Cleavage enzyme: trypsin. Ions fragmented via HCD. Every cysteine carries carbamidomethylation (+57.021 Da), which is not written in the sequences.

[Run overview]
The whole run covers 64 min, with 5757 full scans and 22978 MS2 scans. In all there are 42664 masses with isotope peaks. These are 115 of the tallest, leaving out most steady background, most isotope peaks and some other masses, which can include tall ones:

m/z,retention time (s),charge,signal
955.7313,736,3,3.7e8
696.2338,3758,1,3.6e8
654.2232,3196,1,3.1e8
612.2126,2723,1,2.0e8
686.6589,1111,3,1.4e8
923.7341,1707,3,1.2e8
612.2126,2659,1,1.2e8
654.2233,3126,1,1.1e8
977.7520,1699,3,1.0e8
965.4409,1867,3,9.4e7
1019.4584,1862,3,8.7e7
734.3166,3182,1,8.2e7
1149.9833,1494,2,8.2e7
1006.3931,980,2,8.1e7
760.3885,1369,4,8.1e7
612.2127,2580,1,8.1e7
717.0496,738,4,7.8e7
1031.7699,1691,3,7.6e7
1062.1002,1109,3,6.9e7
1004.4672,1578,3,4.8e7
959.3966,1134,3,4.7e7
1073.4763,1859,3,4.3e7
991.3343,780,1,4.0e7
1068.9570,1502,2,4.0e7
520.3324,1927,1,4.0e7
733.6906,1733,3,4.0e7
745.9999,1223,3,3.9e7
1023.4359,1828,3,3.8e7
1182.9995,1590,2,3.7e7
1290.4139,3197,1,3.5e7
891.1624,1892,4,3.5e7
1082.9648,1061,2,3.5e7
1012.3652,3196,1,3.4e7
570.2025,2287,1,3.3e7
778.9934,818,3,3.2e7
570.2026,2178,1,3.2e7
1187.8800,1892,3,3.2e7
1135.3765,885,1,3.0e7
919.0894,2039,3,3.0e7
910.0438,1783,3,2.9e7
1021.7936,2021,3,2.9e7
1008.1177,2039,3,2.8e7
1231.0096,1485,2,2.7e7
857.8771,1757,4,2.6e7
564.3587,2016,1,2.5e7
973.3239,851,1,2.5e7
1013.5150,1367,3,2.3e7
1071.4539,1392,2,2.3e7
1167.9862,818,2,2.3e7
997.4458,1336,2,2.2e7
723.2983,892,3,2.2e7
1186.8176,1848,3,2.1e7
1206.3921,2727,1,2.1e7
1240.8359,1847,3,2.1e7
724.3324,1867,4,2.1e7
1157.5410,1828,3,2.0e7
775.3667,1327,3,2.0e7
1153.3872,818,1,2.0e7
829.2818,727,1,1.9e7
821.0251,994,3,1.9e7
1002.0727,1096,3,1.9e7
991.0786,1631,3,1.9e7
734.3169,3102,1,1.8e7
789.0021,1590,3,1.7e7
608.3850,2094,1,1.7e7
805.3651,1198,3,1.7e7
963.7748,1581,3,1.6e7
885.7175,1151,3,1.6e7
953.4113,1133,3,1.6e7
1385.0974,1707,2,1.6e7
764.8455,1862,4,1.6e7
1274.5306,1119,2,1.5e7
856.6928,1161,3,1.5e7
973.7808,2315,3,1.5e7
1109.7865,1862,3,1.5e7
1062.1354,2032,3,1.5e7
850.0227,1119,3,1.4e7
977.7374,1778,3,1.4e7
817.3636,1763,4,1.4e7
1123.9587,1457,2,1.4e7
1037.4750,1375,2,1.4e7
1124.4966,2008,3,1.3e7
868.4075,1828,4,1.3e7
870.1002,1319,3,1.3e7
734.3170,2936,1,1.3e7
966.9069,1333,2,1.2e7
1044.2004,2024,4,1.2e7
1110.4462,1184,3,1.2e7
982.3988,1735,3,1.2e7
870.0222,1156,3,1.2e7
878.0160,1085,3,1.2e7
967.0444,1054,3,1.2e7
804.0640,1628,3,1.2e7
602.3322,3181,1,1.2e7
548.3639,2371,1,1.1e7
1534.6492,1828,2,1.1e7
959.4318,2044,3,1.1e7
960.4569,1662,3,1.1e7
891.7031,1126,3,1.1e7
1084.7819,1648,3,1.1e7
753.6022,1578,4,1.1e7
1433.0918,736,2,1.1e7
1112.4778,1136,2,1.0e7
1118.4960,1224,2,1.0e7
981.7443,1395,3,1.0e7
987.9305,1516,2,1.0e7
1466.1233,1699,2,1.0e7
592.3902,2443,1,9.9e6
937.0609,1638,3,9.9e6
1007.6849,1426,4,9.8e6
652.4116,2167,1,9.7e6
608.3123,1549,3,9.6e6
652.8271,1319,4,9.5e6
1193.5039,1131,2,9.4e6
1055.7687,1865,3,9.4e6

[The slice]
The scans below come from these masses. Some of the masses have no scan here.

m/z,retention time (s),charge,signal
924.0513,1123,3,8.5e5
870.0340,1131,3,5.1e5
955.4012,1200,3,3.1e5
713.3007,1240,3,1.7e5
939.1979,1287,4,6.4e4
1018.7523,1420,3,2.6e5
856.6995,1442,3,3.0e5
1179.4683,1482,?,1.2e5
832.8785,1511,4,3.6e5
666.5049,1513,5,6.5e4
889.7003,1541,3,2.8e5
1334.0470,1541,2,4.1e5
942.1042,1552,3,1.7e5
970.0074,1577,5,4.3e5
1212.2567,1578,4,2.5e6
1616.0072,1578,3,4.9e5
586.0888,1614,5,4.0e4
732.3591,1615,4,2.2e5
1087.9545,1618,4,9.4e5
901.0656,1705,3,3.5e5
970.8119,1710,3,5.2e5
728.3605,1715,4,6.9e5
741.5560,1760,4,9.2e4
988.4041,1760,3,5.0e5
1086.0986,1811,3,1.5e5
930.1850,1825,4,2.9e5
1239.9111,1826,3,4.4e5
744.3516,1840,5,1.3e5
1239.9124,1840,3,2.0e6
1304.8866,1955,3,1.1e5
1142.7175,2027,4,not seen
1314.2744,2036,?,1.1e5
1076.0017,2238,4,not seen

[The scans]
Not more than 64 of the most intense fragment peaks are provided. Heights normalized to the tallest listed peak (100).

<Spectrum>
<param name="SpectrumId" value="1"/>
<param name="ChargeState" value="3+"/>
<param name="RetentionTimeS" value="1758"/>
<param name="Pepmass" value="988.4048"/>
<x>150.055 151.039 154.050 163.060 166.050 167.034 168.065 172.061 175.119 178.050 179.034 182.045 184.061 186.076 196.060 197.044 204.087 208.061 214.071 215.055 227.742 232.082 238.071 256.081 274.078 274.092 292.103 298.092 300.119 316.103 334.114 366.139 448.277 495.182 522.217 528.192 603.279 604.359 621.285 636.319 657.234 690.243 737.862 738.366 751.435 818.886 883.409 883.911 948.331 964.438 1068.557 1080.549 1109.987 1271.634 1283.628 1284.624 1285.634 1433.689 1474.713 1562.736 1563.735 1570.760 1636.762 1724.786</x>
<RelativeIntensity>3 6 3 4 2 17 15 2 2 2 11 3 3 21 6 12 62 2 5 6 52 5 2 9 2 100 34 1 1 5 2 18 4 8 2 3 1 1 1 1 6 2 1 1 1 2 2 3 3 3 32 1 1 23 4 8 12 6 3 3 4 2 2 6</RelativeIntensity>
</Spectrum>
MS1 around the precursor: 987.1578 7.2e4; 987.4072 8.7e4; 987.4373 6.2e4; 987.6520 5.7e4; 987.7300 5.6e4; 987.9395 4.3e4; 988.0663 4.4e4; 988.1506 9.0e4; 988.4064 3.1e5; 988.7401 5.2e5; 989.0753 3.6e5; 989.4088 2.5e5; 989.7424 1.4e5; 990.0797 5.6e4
Peptide call: DTTFGVTLSK, carrying O-linked sugar of composition HexNAc2Hex2NeuAc4 (+1894.646 Da) at an undetermined site, probability 90%
Assignments: 274.09 is ox NeuAc-H2O; 204.09 is ox HexNAc; 292.10 is ox NeuAc; 1068.56 is Y0; 1271.63 is Y1; 186.08 is ox HexNAc-H2O; 366.14 is ox HexHexNAc; 168.07 is ox HexNAc-2H2O; 657.23 is ox HexHexNAcNeuAc; 448.28 is y4; 528.19 is ox Hex2HexNAc; 522.22 is b5; 621.29 is b6; 300.12 is b3-H2O; 603.28 is b6-H2O; 751.44 is y7; 604.36 is y6; 636.32 is Y1^2

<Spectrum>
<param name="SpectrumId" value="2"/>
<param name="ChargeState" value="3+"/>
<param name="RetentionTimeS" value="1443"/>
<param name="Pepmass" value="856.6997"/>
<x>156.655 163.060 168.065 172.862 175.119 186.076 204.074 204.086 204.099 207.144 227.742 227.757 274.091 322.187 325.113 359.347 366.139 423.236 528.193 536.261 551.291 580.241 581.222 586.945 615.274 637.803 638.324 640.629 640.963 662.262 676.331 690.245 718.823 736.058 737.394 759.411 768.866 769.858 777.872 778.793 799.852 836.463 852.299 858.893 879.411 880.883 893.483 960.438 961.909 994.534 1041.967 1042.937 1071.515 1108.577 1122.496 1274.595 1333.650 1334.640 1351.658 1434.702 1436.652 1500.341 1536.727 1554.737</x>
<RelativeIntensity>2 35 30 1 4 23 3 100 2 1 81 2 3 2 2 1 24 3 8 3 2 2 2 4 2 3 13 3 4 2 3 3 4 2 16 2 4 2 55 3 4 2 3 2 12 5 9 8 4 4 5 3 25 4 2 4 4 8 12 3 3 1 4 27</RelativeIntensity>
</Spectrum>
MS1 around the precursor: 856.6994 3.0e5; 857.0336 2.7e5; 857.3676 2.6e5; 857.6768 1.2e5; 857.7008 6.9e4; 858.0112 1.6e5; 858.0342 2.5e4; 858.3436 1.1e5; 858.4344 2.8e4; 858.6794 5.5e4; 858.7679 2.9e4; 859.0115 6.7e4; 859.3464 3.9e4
Peptide call: EN(HexNAc2Hex5)NTGVVSQTFR, probability 90%
Assignments: 204.09 is ox HexNAc; 777.87 is Y1^2; 168.07 is ox HexNAc-2H2O; 1554.74 is Y1; 366.14 is ox HexHexNAc; 186.08 is ox HexNAc-H2O; 737.39 is y6; 638.32 is y5; 1351.66 is Y0; 879.41 is Y2^2; 893.48 is y8; 528.19 is ox Hex2HexNAc; 960.44 is Y3^2; 640.96 is Y3^3 M+1; 175.12 is y1; 994.53 is y9; 1108.58 is y10; 640.63 is Y3^3; 676.33 is Y0^2; 423.24 is y3; 322.19 is y2; 836.46 is y7; 615.27 is b6; 1122.50 is Y5^2; 551.29 is y4

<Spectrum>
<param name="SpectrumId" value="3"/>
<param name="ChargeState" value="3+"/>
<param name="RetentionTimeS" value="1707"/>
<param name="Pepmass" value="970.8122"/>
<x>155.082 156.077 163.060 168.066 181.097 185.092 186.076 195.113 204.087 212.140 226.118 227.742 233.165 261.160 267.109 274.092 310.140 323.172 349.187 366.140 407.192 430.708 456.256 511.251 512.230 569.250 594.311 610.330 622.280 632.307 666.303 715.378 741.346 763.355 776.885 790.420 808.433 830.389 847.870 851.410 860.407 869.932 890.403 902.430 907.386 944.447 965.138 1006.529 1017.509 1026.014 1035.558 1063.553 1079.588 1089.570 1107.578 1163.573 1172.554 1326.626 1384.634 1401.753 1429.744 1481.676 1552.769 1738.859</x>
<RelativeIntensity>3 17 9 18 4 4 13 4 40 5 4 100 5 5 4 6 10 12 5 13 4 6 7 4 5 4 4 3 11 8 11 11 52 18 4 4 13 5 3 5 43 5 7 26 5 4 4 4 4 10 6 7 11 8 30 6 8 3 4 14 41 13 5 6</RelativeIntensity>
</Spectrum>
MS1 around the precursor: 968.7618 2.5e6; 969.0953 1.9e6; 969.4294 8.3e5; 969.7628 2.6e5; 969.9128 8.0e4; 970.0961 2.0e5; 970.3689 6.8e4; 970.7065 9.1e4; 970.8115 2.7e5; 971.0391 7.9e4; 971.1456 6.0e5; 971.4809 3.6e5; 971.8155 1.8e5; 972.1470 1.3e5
Peptide call: RPTTPGPTPTTPPQPPDPSQPPPGPMQH, probability 99%
Assignments: 741.35 is y14^2; 860.41 is y8; 1429.74 is b14; 1107.58 is b11; 902.43 is y17^2; 763.36 is y7; 156.08 is y1; 1401.75 is a14; 808.43 is b8; 1481.68 is y14; 323.17 is int. PPQ; 1079.59 is a11; 666.30 is y6; 622.28 is int. PPDPSQ; 715.38 is b14^2; 1026.01 is b20^2; 310.14 is int. PPD; 632.31 is int. PPQPPD; 1172.55 is y11; 1089.57 is b11-H2O; 456.26 is b4; 430.71 is y8^2; 1738.86 is b17; 512.23 is y4; 349.19 is int. PPPG; 267.11 is y2-NH3; 790.42 is b8-H2O; 1006.53 is b10; 407.19 is int. PPDP; 1017.51 is b20-NH3^2; 226.12 is int. PQ; 944.45 is y18-NH3^2; 185.09 is int. PS; 1384.63 is y13; 965.14 is p-NH3^3; 594.31 is b12-NH3^2; 195.11 is int. PP; 569.25 is y5; 610.33 is b6; 155.08 is int. PG

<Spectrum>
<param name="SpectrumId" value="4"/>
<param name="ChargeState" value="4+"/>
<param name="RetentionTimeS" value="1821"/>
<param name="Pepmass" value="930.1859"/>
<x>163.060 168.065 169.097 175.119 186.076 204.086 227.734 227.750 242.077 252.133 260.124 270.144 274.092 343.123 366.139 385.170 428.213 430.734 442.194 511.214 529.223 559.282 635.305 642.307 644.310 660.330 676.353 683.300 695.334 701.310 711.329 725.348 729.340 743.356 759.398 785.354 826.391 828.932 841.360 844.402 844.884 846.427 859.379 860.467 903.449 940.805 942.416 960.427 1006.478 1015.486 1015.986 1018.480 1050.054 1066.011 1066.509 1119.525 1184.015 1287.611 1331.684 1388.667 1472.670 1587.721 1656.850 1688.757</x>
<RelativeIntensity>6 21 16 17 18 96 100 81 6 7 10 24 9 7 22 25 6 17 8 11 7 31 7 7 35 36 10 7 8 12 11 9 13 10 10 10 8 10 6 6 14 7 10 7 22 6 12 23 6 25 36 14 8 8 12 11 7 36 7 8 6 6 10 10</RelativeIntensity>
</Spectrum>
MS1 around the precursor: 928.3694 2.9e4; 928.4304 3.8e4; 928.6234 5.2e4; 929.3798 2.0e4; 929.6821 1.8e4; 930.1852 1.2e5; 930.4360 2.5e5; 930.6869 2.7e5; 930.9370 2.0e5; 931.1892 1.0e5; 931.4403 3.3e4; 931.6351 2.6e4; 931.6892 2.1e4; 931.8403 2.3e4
Peptide call: SATPATDGSATPATDGSVTPATDGSITPATDGSVTPATDR, probability 90%
Assignments: 660.33 is y6; 1015.99 is y21^2 M+1; 1287.61 is y13; 644.31 is y13^2; 559.28 is y5; 1015.49 is y21^2; 385.17 is int. PATD; 270.14 is int. ATP; 960.43 is b11; 903.45 is y9; 175.12 is y1; 1018.48 is y10; 701.31 is b8; 942.42 is b11-H2O; 1066.51 is y22^2 M+1; 1119.53 is y11; 1688.76 is b19; 759.40 is y7; 859.38 is b10; 260.12 is b3; 1066.01 is y22^2; 442.19 is int. PATDG; 1388.67 is y14; 529.22 is int. PATDGS; 635.31 is y13-H2O^2; 252.13 is int. ATP-H2O; 846.43 is y8; 683.30 is b8-H2O; 1587.72 is b18; 841.36 is b10-H2O; 1006.48 is y21-H2O^2; 428.21 is b5

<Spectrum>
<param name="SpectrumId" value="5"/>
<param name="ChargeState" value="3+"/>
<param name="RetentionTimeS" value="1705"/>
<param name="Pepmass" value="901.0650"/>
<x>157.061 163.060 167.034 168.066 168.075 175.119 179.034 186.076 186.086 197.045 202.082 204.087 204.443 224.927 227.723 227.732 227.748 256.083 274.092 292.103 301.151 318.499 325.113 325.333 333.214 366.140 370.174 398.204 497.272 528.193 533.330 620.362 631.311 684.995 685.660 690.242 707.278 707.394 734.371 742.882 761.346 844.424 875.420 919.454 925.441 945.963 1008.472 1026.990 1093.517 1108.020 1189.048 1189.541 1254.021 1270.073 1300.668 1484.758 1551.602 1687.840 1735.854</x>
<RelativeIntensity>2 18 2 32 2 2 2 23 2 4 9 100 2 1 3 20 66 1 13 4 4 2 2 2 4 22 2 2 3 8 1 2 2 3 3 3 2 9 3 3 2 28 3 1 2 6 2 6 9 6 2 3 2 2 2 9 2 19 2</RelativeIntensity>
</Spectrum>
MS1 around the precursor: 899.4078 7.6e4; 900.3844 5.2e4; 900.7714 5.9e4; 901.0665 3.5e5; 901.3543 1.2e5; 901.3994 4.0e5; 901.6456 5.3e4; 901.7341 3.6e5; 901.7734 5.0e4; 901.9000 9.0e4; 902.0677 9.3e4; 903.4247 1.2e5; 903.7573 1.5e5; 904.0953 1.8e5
Peptide call: SNVSYNISSTVSVK, glycosylated (about 1216 Da of glycan, composition uncertain), probability 90%
Assignments: 204.09 is ox HexNAc; 168.07 is ox HexNAc-2H2O; 844.42 is Y1^2; 186.08 is ox HexNAc-H2O; 366.14 is ox HexHexNAc; 1687.84 is Y1; 202.08 is b2; 1484.76 is Y0; 707.39 is y7; 528.19 is ox Hex2HexNAc; 1026.99 is Y3^2; 945.96 is Y2^2; 1108.02 is Y4^2; 301.15 is b3; 333.21 is y3; 1189.54 is Y5^2 M+1; 742.88 is Y0^2; 685.00 is Y3^3; 761.35 is b7-NH3; 620.36 is y6; 1189.05 is Y5^2; 370.17 is b4-H2O; 533.33 is y5

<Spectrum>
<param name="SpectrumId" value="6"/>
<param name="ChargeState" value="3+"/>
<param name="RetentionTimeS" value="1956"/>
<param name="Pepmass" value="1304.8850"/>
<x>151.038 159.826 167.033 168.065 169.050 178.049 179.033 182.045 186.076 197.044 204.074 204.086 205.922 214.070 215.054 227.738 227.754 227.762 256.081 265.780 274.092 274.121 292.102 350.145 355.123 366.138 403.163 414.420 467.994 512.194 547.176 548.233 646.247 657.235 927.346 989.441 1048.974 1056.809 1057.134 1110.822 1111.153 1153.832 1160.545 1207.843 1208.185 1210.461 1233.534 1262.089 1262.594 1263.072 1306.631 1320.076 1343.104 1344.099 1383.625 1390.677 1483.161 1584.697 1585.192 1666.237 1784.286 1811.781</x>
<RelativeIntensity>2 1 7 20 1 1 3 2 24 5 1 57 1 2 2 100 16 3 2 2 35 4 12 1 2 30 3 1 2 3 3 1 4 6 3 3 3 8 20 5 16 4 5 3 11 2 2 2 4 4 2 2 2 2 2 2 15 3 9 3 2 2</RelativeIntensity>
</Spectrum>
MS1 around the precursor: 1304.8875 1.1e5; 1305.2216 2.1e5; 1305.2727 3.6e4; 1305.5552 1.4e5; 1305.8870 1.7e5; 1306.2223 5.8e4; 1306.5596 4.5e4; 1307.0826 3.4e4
Peptide call: unknown

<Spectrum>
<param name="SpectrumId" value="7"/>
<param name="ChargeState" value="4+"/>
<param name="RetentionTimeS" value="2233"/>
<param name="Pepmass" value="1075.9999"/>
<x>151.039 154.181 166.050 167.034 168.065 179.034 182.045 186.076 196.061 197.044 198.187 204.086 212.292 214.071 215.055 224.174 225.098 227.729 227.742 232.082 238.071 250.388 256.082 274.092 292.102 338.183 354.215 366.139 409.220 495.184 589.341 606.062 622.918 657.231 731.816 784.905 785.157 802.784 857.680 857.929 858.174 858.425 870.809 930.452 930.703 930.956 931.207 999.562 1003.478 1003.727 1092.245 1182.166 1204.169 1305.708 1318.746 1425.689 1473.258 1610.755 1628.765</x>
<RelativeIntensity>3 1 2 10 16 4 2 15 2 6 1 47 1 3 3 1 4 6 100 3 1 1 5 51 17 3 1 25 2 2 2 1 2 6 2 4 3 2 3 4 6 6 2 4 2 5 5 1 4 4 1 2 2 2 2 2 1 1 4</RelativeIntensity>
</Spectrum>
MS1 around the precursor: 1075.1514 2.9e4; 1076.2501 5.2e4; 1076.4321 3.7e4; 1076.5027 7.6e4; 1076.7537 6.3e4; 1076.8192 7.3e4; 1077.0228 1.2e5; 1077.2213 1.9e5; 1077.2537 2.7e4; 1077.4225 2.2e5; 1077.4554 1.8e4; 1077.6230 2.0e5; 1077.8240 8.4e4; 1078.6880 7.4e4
Peptide call: no reliable match

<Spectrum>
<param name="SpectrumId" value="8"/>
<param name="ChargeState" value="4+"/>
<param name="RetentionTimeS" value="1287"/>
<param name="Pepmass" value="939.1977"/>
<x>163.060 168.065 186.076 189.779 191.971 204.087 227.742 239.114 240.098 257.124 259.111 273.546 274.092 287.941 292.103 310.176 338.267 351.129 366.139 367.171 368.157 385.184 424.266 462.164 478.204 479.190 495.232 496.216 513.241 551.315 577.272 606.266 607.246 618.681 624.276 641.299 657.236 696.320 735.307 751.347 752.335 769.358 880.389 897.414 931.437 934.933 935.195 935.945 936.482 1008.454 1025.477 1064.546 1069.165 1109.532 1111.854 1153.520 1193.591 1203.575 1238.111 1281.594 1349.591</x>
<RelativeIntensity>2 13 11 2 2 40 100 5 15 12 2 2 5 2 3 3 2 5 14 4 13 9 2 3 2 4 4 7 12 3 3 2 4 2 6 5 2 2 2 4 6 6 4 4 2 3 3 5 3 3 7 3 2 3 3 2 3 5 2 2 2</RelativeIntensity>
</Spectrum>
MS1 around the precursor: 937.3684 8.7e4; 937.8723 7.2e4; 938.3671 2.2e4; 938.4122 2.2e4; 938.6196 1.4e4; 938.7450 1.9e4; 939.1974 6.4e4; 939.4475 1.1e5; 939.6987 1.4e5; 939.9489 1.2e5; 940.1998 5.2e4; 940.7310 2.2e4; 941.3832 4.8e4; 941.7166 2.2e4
Peptide call: QQQQQQQQQQQQQQQQQQQQQQQQEQLYK, probability 90%
Assignments: 240.10 is b2-NH3; 368.16 is b3-NH3; 257.12 is b2; 513.24 is b4; 385.18 is b3; 496.22 is b4-NH3; 1025.48 is b8; 769.36 is b6; 752.34 is b6-NH3; 624.28 is b5-NH3; 641.30 is b5; 239.11 is b2-H2O; 897.41 is b7; 367.17 is b3-H2O; 880.39 is b7-NH3; 751.35 is b6-H2O; 495.23 is b4-H2O; 551.32 is y4; 1008.45 is b8-NH3; 310.18 is y2; 1064.55 is y8; 936.48 is y7; 934.93 is p-NH3^4; 1281.59 is b10

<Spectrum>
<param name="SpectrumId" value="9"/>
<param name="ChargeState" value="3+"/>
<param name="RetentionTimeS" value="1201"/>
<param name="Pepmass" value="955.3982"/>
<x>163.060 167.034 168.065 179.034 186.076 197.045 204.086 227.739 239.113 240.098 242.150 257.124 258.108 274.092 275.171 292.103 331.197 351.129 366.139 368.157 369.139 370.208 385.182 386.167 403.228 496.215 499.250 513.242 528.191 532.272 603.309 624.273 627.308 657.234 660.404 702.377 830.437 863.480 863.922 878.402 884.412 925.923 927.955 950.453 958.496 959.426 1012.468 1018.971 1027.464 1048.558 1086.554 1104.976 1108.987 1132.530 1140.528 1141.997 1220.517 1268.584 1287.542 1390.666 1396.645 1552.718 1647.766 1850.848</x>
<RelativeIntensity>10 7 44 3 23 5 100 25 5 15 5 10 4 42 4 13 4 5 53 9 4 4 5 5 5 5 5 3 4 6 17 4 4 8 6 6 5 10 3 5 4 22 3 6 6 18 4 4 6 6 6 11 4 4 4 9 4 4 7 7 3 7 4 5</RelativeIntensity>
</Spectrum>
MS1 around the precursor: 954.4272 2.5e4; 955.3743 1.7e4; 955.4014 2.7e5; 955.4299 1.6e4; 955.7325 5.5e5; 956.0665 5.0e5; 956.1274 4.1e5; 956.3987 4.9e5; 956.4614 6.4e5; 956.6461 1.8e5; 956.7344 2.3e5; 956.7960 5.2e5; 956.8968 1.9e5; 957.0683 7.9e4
Peptide call: VTNLTQEQCQDPSK, glycosylated (about 1216 Da of glycan, composition uncertain), probability 90%
Assignments: 204.09 is ox HexNAc; 366.14 is ox HexHexNAc; 168.07 is ox HexNAc-2H2O; 186.08 is ox HexNAc-H2O; 925.92 is Y1^2; 240.10 is int. QE-H2O; 368.16 is int. QEQ-H2O; 1027.46 is Y2^2; 386.17 is int. QEQ; 496.22 is y8^2; 1850.85 is Y1; 1647.77 is Y0; 258.11 is int. QE; 1220.52 is y10; 528.19 is ox Hex2HexNAc; 331.20 is y3

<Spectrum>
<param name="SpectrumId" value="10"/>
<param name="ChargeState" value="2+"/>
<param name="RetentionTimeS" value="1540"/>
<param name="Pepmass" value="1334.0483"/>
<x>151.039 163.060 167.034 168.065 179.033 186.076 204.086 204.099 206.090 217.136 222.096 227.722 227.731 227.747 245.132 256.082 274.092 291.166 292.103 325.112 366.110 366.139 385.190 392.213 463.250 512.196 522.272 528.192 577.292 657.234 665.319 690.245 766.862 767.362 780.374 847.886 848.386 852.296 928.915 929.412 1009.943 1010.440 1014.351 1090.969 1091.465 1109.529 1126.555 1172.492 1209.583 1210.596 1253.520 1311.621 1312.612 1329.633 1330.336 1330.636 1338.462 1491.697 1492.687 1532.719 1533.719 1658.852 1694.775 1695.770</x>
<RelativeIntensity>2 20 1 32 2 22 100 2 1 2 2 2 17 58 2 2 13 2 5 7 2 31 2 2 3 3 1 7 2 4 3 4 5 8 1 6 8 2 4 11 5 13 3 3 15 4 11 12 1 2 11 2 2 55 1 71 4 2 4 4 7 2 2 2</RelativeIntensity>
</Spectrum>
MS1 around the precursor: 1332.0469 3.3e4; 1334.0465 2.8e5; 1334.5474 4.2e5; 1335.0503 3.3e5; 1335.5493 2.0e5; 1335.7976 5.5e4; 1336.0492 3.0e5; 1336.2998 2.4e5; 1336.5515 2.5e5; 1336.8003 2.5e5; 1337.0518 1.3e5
Peptide call: MLSAFNATSGK plus an N-glycan near 1541 Da; its composition is open, probability 90%
Assignments: 204.09 is ox HexNAc; 1330.64 is Y1 M+1; 1329.63 is Y1; 168.07 is ox HexNAc-2H2O; 366.14 is ox HexHexNAc; 186.08 is ox HexNAc-H2O; 1126.56 is Y0; 848.39 is Y3^2 M+1; 767.36 is Y2^2 M+1; 528.19 is ox Hex2HexNAc; 847.89 is Y3^2; 1009.94 is Y5^2; 766.86 is Y2^2; 1532.72 is Y2; 928.92 is Y4^2; 665.32 is Y1^2; 463.25 is y5; 392.21 is y4; 577.29 is y6; 245.13 is b2; 1695.77 is Y3 M+1; 217.14 is a2; 291.17 is y3; 1694.78 is Y3; 385.19 is b4-H2O

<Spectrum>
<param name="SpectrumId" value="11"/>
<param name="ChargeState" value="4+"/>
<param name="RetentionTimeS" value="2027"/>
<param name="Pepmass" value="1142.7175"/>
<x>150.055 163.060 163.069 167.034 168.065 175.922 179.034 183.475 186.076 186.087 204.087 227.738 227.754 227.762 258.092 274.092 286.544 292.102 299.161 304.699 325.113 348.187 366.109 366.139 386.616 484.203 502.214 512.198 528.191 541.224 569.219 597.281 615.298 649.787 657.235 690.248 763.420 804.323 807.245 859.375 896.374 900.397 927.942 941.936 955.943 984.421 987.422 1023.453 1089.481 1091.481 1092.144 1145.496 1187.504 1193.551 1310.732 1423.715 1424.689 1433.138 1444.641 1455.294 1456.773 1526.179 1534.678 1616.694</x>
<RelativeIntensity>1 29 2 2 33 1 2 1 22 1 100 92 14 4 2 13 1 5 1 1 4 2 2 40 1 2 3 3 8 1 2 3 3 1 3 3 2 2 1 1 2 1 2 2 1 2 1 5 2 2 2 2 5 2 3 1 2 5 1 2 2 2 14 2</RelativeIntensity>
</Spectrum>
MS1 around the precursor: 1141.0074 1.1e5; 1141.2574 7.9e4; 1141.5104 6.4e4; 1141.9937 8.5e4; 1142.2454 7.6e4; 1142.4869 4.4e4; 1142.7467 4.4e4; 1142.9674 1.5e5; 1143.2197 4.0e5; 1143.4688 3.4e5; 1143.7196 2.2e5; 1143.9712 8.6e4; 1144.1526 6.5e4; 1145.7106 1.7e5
Peptide call: IDGDTIMFSNVQESSSAVYQCNASNK plus an N-glycan near 1703 Da; its composition is open, probability 90%
Assignments: 204.09 is ox HexNAc; 366.14 is ox HexHexNAc; 168.07 is ox HexNAc-2H2O; 186.08 is ox HexNAc-H2O; 1534.68 is Y1^2; 528.19 is ox Hex2HexNAc; 1023.45 is Y1^3; 1433.14 is Y0^2; 502.21 is b5; 615.30 is b6; 348.19 is y3; 1193.55 is b11; 484.20 is b5-H2O; 804.32 is y7-NH3; 984.42 is y8; 186.09 is int. NA

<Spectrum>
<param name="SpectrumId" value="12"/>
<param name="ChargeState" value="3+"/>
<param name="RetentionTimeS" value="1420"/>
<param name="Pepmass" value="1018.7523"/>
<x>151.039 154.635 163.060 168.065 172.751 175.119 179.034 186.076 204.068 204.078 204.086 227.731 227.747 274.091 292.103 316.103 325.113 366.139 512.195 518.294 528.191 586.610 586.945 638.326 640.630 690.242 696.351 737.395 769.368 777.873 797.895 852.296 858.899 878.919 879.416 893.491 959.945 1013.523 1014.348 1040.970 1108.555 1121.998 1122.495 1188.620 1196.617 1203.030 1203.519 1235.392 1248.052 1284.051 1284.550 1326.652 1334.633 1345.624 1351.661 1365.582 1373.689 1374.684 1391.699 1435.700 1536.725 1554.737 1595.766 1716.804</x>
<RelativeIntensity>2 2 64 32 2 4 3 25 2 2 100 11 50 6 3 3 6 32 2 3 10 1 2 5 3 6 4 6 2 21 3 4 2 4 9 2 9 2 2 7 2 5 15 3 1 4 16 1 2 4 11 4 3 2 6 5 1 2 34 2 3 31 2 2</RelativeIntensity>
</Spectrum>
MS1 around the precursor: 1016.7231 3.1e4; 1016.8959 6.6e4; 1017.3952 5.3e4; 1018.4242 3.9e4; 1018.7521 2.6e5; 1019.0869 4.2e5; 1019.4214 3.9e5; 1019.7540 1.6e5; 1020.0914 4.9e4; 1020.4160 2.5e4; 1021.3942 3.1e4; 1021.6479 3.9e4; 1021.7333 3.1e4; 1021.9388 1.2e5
Peptide call: ENNTGVVSQTFR carrying about 1703 Da of N-glycan of unsettled composition, probability 90%
Assignments: 204.09 is ox HexNAc; 168.07 is ox HexNAc-2H2O; 366.14 is ox HexHexNAc; 1554.74 is Y1; 186.08 is ox HexNAc-H2O; 777.87 is Y1^2; 1122.50 is Y5^2; 528.19 is ox Hex2HexNAc; 879.42 is Y2^2; 1351.66 is Y0; 737.40 is y6; 638.33 is y5; 175.12 is y1; 640.63 is Y3^3; 586.95 is Y2^3 M+1; 893.49 is y8; 586.61 is Y2^3

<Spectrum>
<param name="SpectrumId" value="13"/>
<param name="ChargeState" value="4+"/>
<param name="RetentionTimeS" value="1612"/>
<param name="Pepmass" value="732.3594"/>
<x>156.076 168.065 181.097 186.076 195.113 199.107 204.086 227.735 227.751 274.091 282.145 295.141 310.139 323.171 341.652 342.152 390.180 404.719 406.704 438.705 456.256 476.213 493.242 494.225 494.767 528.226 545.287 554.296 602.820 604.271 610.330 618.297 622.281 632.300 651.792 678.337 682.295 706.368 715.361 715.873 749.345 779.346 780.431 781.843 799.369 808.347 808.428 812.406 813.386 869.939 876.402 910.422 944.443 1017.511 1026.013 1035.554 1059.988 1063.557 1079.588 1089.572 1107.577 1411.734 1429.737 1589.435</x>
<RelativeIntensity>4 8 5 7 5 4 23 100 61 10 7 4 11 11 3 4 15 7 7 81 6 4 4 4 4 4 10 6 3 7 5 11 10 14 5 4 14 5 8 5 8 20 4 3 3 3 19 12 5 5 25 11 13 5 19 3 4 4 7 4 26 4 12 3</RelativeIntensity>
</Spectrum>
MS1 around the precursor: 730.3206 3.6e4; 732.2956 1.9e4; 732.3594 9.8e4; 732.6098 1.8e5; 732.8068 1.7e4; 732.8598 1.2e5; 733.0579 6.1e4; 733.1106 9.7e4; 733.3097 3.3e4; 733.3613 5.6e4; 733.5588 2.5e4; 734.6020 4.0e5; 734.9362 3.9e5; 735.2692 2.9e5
Against scan 3, this peptide measures about 15.99 Da heavier. Recurring here: that scan's b4, b6, b8, b11, b14, b20^2 and y1. Moved by the same mass, divided by the ion's charge: scan 3's y4 to 528.23, y6 to 682.30, y7 to 779.35, y8 to 876.40, y8^2 to 438.71.
Peptide call: RPTTPGPTPTTPPQPPDPSQPPPGPM(ox)QH, probability 90%
Assignments: 438.71 is y8^2; 1107.58 is b11; 876.40 is y8; 779.35 is y7; 808.43 is b8; 1026.01 is b20^2; 390.18 is y7^2; 632.30 is int. PPQPPD; 682.30 is y6; 1429.74 is b14; 812.41 is y8-CH4SO; 910.42 is y17^2; 323.17 is int. PPQ; 310.14 is int. PPD; 618.30 is y6-CH4SO; 622.28 is int. PPDPSQ; 545.29 is b11-H2O^2; 749.35 is y14^2; 406.70 is y8-CH4SO^2; 404.72 is b8^2; 1079.59 is a11; 554.30 is b11^2; 456.26 is b4; 869.94 is b17^2; 706.37 is b14-H2O^2; 1017.51 is b20-NH3^2; 610.33 is b6; 195.11 is int. PP; 181.10 is int. PT-H2O; 156.08 is y1; 1059.99 is y20^2; 1089.57 is b11-H2O; 528.23 is y4; 494.23 is y9-NH3^2; 780.43 is a8; 494.77 is b10-H2O^2; 199.11 is int. PT; 1411.73 is b14-H2O; 602.82 is b12^2; 341.65 is y6^2

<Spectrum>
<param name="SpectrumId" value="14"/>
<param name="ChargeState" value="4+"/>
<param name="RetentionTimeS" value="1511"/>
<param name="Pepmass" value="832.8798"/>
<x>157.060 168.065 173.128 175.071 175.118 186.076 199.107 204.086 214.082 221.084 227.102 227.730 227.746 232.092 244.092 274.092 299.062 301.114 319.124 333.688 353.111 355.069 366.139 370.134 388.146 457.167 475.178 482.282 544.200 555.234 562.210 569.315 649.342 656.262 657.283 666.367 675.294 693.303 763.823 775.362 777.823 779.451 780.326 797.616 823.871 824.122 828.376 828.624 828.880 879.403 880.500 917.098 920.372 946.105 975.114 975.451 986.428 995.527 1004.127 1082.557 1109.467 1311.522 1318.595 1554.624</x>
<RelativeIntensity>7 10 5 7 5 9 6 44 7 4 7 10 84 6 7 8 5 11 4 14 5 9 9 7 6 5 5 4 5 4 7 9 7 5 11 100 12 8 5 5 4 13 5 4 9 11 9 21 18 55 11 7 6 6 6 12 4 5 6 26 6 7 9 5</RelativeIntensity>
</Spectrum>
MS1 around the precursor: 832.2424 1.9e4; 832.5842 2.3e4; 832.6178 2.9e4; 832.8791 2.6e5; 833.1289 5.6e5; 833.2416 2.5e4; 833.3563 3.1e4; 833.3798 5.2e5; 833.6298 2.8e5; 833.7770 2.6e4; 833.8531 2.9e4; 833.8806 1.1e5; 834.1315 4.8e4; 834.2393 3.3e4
Peptide call: SGSSSSSIPESQSNHSNQSDSGVSDTLPSGHIR, probability 90%
Assignments: 666.37 is y6; 879.40 is y25^3; 1082.56 is y10; 828.62 is p-NH3^4; 828.88 is p-NH3^4 M+1; 333.69 is y6^2; 779.45 is y7; 975.45 is y28^3 M+1; 675.29 is b8-H2O; 880.50 is y8; 301.11 is b4-H2O; 1318.60 is y25^2; 569.32 is y5; 828.38 is p-H2O^4; 693.30 is b8; 214.08 is b3-H2O; 917.10 is y26^3; 649.34 is y6-NH3; 562.21 is b7-H2O; 227.10 is int. PE; 175.07 is int. SS; 157.06 is int. SS-H2O; 199.11 is int. PE-CO; 946.11 is y27^3; 232.09 is b3; 1004.13 is y29^3; 975.11 is y28^3; 388.15 is b5-H2O; 780.33 is b16^2; 175.12 is y1; 995.53 is y9; 475.18 is b6-H2O; 482.28 is y4; 319.12 is b4

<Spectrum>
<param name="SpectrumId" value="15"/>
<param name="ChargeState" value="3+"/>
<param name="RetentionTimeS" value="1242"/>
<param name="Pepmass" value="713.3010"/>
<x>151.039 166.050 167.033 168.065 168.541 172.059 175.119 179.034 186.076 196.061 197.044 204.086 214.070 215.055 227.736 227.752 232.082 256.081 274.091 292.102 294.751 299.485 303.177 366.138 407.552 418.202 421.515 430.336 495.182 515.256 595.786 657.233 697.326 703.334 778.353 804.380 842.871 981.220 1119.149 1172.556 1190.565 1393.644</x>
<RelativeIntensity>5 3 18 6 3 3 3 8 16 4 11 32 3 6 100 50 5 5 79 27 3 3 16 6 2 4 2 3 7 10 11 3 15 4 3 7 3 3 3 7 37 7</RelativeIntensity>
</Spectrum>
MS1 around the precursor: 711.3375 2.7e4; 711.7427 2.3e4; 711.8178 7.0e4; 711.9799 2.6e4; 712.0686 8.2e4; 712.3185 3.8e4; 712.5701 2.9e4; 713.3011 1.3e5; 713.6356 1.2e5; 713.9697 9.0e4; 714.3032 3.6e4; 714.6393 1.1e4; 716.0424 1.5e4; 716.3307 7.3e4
Peptide call: EGSLTSTPDGAR, carrying O-linked sugar of composition HexNAc1Hex1NeuAc2 (+947.323 Da) at an undetermined site, probability 90%
Assignments: 274.09 is ox NeuAc-H2O; 1190.57 is Y0; 204.09 is ox HexNAc; 292.10 is ox NeuAc; 186.08 is ox HexNAc-H2O; 303.18 is y3; 697.33 is Y1^2; 595.79 is Y0^2; 515.26 is y5; 804.38 is y8; 1393.64 is Y1; 168.07 is ox HexNAc-2H2O; 366.14 is ox HexHexNAc; 703.33 is y7; 418.20 is y4; 175.12 is y1; 657.23 is ox HexHexNAcNeuAc

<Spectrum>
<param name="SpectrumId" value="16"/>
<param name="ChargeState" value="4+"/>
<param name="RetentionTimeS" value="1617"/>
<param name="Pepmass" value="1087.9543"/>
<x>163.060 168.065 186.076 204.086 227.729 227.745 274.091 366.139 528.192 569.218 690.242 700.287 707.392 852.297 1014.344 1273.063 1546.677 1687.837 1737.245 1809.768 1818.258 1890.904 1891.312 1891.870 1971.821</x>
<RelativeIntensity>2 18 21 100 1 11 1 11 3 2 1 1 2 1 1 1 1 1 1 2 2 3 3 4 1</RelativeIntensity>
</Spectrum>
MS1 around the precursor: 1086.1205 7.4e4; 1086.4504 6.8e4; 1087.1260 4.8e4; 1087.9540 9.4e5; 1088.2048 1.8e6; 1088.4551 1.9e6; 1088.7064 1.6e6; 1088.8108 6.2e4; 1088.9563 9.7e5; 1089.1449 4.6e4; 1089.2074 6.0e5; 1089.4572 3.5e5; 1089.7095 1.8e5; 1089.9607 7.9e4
Peptide call: not identified

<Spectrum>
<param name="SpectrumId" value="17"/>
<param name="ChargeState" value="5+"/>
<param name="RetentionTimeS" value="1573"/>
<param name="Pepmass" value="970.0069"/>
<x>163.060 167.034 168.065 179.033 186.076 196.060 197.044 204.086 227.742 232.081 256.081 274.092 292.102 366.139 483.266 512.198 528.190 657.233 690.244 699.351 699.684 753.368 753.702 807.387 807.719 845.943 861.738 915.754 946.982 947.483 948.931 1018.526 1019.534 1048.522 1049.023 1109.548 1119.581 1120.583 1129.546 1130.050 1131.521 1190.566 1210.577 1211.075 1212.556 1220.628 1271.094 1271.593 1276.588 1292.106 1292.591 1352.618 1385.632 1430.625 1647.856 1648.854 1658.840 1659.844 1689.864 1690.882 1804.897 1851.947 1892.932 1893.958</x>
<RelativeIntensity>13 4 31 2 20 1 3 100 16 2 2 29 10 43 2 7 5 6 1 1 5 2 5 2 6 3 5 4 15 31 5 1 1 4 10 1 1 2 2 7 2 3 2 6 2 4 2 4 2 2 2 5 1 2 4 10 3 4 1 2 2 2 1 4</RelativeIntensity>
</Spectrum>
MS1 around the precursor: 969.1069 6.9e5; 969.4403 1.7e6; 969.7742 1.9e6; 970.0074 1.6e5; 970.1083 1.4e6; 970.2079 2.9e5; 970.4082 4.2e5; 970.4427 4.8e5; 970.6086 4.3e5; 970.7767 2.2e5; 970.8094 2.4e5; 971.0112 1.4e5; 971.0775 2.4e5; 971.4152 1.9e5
Peptide call: LENITTGTYTIHAQK plus an N-glycan near 3156 Da; its composition is open, probability 90%
Assignments: 204.09 is ox HexNAc; 366.14 is ox HexHexNAc; 947.48 is Y1^2 M+1; 168.07 is ox HexNAc-2H2O; 186.08 is ox HexNAc-H2O; 946.98 is Y1^2; 1049.02 is Y2^2 M+1; 512.20 is ox HexHexNAcFuc; 528.19 is ox Hex2HexNAc; 1048.52 is Y2^2; 1220.63 is y11; 1129.55 is Y3^2; 483.27 is y4; 1120.58 is y10 M+1; 1210.58 is Y4^2; 807.39 is Y4^3; 753.37 is Y3^3; 1019.53 is y9 M+1; 1689.86 is Y0; 1892.93 is Y1; 699.35 is b13-H2O^2; 1119.58 is y10; 1018.53 is y9

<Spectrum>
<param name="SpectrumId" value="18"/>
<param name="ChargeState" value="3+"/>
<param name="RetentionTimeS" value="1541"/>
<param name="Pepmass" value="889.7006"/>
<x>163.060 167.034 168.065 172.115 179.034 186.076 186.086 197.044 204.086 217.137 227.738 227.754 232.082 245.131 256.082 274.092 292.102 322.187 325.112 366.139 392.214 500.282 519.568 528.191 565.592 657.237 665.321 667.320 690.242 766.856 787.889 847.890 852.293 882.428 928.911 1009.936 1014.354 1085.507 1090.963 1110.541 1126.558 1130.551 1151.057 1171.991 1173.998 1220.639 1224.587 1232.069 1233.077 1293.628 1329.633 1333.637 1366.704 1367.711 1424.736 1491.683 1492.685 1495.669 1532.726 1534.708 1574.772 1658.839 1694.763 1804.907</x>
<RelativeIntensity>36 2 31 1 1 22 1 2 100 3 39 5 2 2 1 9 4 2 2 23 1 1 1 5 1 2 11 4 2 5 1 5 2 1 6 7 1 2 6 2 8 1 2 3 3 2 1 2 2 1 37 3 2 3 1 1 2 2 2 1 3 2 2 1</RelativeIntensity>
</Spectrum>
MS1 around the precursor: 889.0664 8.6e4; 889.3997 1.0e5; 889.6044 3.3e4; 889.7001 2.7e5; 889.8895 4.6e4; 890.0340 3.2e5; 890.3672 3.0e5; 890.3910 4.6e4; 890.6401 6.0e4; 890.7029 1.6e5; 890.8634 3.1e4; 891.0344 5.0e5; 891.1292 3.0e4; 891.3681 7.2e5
Peptide call: MLSAFNATSGK, glycosylated (about 1541 Da of glycan, composition uncertain), probability 90%
Assignments: 204.09 is ox HexNAc; 1329.63 is Y1; 168.07 is ox HexNAc-2H2O; 366.14 is ox HexHexNAc; 186.08 is ox HexNAc-H2O; 665.32 is Y1^2; 1126.56 is Y0; 1009.94 is Y5^2; 928.91 is Y4^2; 528.19 is ox Hex2HexNAc; 847.89 is Y3^2; 766.86 is Y2^2; 217.14 is a2; 1694.76 is Y3; 1532.73 is Y2; 245.13 is b2; 882.43 is y9; 392.21 is y4; 186.09 is int. NA; 565.59 is Y3^3

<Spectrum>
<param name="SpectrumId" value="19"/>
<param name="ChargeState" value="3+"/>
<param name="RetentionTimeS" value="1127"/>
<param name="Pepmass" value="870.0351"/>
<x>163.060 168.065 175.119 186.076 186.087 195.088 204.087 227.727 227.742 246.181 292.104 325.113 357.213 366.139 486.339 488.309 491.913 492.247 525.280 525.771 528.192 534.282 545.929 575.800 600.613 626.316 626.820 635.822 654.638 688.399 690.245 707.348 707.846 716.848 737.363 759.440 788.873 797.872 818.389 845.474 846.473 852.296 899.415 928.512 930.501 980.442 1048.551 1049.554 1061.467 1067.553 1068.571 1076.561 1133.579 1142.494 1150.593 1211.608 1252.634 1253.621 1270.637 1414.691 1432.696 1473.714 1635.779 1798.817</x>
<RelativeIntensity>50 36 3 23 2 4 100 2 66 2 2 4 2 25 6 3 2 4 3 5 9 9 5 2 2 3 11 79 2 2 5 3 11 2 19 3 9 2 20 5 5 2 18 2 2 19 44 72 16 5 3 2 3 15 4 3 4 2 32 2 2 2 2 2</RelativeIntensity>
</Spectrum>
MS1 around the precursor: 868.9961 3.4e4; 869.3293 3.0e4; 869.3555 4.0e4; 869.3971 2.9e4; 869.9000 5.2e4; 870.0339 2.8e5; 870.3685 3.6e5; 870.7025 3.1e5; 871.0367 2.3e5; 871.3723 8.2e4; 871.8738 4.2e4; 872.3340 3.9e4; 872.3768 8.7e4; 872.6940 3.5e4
Peptide call: HGNASDVVLR, glycosylated (about 1541 Da of glycan, composition uncertain), probability 90%
Assignments: 204.09 is ox HexNAc; 635.82 is Y1^2; 168.07 is ox HexNAc-2H2O; 1270.64 is Y1; 366.14 is ox HexHexNAc; 186.08 is ox HexNAc-H2O; 818.39 is Y3^2; 980.44 is Y5^2; 737.36 is Y2^2; 899.42 is Y4^2; 534.28 is Y0^2; 528.19 is ox Hex2HexNAc; 486.34 is y4; 1067.55 is Y0; 545.93 is Y3^3; 195.09 is b2; 175.12 is y1; 759.44 is y7; 1635.78 is Y3; 1473.71 is Y2; 292.10 is b3-NH3; 930.50 is y9; 491.91 is Y2^3; 186.09 is int. NA; 688.40 is y6

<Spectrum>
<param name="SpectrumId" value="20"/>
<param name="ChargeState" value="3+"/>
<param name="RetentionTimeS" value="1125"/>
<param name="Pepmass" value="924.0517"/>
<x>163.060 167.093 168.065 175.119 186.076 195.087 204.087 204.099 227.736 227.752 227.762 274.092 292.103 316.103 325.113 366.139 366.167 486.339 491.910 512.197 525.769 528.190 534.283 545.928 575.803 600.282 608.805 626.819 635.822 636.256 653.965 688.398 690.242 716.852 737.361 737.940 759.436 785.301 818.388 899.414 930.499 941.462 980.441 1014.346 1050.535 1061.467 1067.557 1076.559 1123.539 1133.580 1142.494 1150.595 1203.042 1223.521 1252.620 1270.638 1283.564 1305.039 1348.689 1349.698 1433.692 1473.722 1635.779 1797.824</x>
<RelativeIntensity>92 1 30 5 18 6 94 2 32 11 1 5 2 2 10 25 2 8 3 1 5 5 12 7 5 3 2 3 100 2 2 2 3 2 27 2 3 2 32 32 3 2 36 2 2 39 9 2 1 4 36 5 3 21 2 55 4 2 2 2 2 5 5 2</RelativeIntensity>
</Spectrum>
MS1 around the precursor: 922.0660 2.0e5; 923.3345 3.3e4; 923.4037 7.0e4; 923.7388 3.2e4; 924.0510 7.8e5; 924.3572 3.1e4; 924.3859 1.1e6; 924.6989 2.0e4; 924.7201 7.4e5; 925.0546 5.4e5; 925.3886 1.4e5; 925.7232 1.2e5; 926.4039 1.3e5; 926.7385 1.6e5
Peptide call: HGNASDVVLR, glycosylated (about 1703 Da of glycan, composition uncertain), probability 90%
Assignments: 635.82 is Y1^2; 204.09 is ox HexNAc; 1270.64 is Y1; 980.44 is Y5^2; 899.41 is Y4^2; 818.39 is Y3^2; 168.07 is ox HexNAc-2H2O; 737.36 is Y2^2; 366.14 is ox HexHexNAc; 186.08 is ox HexNAc-H2O; 534.28 is Y0^2; 1067.56 is Y0; 486.34 is y4; 545.93 is Y3^3; 195.09 is b2; 528.19 is ox Hex2HexNAc; 175.12 is y1; 1473.72 is Y2; 1635.78 is Y3; 759.44 is y7; 491.91 is Y2^3; 930.50 is y9; 1797.82 is Y4; 292.10 is b3-NH3; 688.40 is y6; 653.97 is Y5^3; 167.09 is a2

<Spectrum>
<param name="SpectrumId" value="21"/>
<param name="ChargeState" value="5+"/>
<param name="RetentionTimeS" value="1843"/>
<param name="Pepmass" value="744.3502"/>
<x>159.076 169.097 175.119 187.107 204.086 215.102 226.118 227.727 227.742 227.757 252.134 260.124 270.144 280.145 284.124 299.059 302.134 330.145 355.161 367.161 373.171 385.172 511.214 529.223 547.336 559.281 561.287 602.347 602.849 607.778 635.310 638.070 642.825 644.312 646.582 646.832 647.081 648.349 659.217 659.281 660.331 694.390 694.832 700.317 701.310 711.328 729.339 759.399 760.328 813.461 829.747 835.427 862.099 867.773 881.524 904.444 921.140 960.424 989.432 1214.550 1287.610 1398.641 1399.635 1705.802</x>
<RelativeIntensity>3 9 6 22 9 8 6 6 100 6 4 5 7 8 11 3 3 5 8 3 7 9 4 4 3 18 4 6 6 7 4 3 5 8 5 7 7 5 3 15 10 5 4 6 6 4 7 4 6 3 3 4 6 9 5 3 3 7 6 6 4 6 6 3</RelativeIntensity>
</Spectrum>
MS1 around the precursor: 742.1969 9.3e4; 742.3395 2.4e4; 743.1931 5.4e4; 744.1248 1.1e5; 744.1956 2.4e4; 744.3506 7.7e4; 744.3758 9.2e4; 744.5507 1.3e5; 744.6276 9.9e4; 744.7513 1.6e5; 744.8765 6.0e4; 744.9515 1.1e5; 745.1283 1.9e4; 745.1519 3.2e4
Same neutral mass as scan 4, at another charge and at about the same time. The peaks in common include scan 4's b8, b11, y1, y5, y6, y7, y13 and y13^2.
Peptide call: SATPATDGSATPATDGSVTPATDGSITPATDGSVTPATDR, probability 90%
Assignments: 559.28 is y5; 660.33 is y6; 280.15 is y5^2; 644.31 is y13^2; 960.42 is b11; 175.12 is y1; 701.31 is b8; 260.12 is b3; 694.83 is y14^2; 635.31 is y13-H2O^2; 759.40 is y7; 1287.61 is y13; 159.08 is b2

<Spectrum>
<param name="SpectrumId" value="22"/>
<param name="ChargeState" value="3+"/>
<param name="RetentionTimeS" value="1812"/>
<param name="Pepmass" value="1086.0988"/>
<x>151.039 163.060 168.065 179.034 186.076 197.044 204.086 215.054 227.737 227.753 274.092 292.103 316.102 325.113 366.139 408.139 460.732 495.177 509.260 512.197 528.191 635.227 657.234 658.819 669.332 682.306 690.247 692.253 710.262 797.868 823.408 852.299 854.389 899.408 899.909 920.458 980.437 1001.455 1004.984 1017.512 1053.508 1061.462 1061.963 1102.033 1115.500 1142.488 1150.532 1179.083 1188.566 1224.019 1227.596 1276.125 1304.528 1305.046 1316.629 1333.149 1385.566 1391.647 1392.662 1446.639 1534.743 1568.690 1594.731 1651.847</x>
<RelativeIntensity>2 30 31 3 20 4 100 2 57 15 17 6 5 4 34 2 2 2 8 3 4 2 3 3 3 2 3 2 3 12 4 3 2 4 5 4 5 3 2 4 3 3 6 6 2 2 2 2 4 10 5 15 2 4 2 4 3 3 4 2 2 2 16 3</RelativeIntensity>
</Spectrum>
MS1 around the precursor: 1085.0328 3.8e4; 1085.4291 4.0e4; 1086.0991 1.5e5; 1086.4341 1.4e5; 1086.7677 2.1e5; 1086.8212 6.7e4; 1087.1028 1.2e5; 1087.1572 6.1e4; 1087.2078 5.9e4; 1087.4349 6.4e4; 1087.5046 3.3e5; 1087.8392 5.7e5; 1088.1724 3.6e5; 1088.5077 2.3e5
Peptide call: YLNFTASEMTSK with an N-glycan of about 1865 Da, composition not settled, probability 90%
Assignments: 204.09 is ox HexNAc; 366.14 is ox HexHexNAc; 168.07 is ox HexNAc-2H2O; 186.08 is ox HexNAc-H2O; 1594.73 is Y1; 797.87 is Y1^2; 1061.96 is Y4^2 M+1; 899.91 is Y2^2 M+1; 980.44 is Y3^2; 528.19 is ox Hex2HexNAc; 1392.66 is Y0 M+1; 899.41 is Y2^2; 1061.46 is Y4^2; 1391.65 is Y0; 1001.46 is y9; 682.31 is y6; 1142.49 is Y5^2; 1115.50 is y10; 854.39 is y8

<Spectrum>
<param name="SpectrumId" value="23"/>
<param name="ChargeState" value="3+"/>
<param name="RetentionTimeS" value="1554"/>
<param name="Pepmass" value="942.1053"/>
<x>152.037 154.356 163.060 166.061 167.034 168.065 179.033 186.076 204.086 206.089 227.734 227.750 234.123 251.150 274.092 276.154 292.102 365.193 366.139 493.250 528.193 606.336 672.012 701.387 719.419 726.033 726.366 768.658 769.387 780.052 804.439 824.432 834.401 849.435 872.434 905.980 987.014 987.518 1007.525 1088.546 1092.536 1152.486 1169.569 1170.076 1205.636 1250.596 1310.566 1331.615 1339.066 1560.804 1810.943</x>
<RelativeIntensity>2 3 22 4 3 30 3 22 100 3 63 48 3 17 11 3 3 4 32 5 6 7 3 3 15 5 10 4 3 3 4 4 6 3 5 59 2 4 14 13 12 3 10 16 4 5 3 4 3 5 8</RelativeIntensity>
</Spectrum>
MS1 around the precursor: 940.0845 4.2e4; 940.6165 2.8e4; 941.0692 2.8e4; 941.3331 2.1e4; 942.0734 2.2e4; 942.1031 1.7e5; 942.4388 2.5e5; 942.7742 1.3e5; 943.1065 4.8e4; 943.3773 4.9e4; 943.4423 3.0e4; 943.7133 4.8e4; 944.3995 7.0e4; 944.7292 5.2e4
Peptide call: LHNQLLPNTTTVEK plus an N-glycan near 1216 Da; its composition is open, probability 90%
Assignments: 204.09 is ox HexNAc; 905.98 is Y1^2; 366.14 is ox HexHexNAc; 168.07 is ox HexNAc-2H2O; 186.08 is ox HexNAc-H2O; 251.15 is b2; 1170.08 is Y4^2 M+1; 719.42 is b6; 1007.53 is Y2^2; 1088.55 is Y3^2; 726.37 is Y3^3 M+1; 1169.57 is Y4^2; 1810.94 is Y1; 606.34 is b5; 528.19 is ox Hex2HexNAc; 1250.60 is Y5^2; 493.25 is b4; 726.03 is Y3^3; 872.43 is y8-NH3; 804.44 is Y0^2; 365.19 is b3; 780.05 is Y4^3; 672.01 is Y2^3; 276.15 is y2

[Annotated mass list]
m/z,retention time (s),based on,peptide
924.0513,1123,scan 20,HGNASDVVLR carrying about 1703 Da of N-glycan of unsettled composition
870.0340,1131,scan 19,"HGNASDVVLR with an N-glycan of about 1541 Da, composition not settled"
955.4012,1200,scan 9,VTNLTQEQCQDPSK carrying about 1216 Da of N-glycan of unsettled composition
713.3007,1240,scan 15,EGSLTSTPDGAR + O-linked sugar of composition HexNAc1Hex1NeuAc2 (+947.323 Da) (site open)
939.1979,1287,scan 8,QQQQQQQQQQQQQQQQQQQQQQQQEQLYK
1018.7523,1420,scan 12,ENNTGVVSQTFR carrying about 1703 Da of N-glycan of unsettled composition
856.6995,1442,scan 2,EN(HexNAc2Hex5)NTGVVSQTFR
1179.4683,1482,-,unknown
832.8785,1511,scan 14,SGSSSSSIPESQSNHSNQSDSGVSDTLPSGHIR
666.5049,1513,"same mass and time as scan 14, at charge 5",SGSSSSSIPESQSNHSNQSDSGVSDTLPSGHIR
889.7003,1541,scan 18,MLSAFNATSGK plus an N-glycan near 1541 Da; its composition is open
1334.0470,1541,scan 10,MLSAFNATSGK carrying about 1541 Da of N-glycan of unsettled composition
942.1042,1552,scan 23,LHNQLLPNTTTVEK carrying about 1216 Da of N-glycan of unsettled composition
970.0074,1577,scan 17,"LENITTGTYTIHAQK, glycosylated (about 3156 Da of glycan, composition uncertain)"
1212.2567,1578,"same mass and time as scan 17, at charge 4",LENITTGTYTIHAQK plus an N-glycan near 3156 Da; its composition is open
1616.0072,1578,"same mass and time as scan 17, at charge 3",LENITTGTYTIHAQK carrying about 3156 Da of N-glycan of unsettled composition
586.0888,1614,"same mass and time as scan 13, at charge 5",RPTTPGPTPTTPPQPPDPSQPPPGPM(ox)QH
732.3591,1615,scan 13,RPTTPGPTPTTPPQPPDPSQPPPGPM(ox)QH
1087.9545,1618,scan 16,unknown
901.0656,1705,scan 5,SNVSYNISSTVSVK carrying about 1216 Da of N-glycan of unsettled composition
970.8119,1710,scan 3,RPTTPGPTPTTPPQPPDPSQPPPGPMQH
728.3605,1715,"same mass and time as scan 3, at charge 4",RPTTPGPTPTTPPQPPDPSQPPPGPMQH
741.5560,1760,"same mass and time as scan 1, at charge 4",DTTFGVTLSK with O-linked sugar of composition HexNAc2Hex2NeuAc4 (+1894.646 Da); the site is not settled
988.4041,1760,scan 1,"DTTFGVTLSK, carrying O-linked sugar of composition HexNAc2Hex2NeuAc4 (+1894.646 Da) at an undetermined site"
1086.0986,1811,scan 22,"YLNFTASEMTSK with an N-glycan of about 1865 Da, composition not settled"
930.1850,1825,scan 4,SATPATDGSATPATDGSVTPATDGSITPATDGSVTPATDR
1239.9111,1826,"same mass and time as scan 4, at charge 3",SATPATDGSATPATDGSVTPATDGSITPATDGSVTPATDR
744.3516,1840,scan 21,SATPATDGSATPATDGSVTPATDGSITPATDGSVTPATDR
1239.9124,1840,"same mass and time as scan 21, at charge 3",SATPATDGSATPATDGSVTPATDGSITPATDGSVTPATDR
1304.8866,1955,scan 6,unknown
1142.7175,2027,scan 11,"IDGDTIMFSNVQESSSAVYQCNASNK with an N-glycan of about 1703 Da, composition not settled"
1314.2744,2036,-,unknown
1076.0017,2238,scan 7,unknown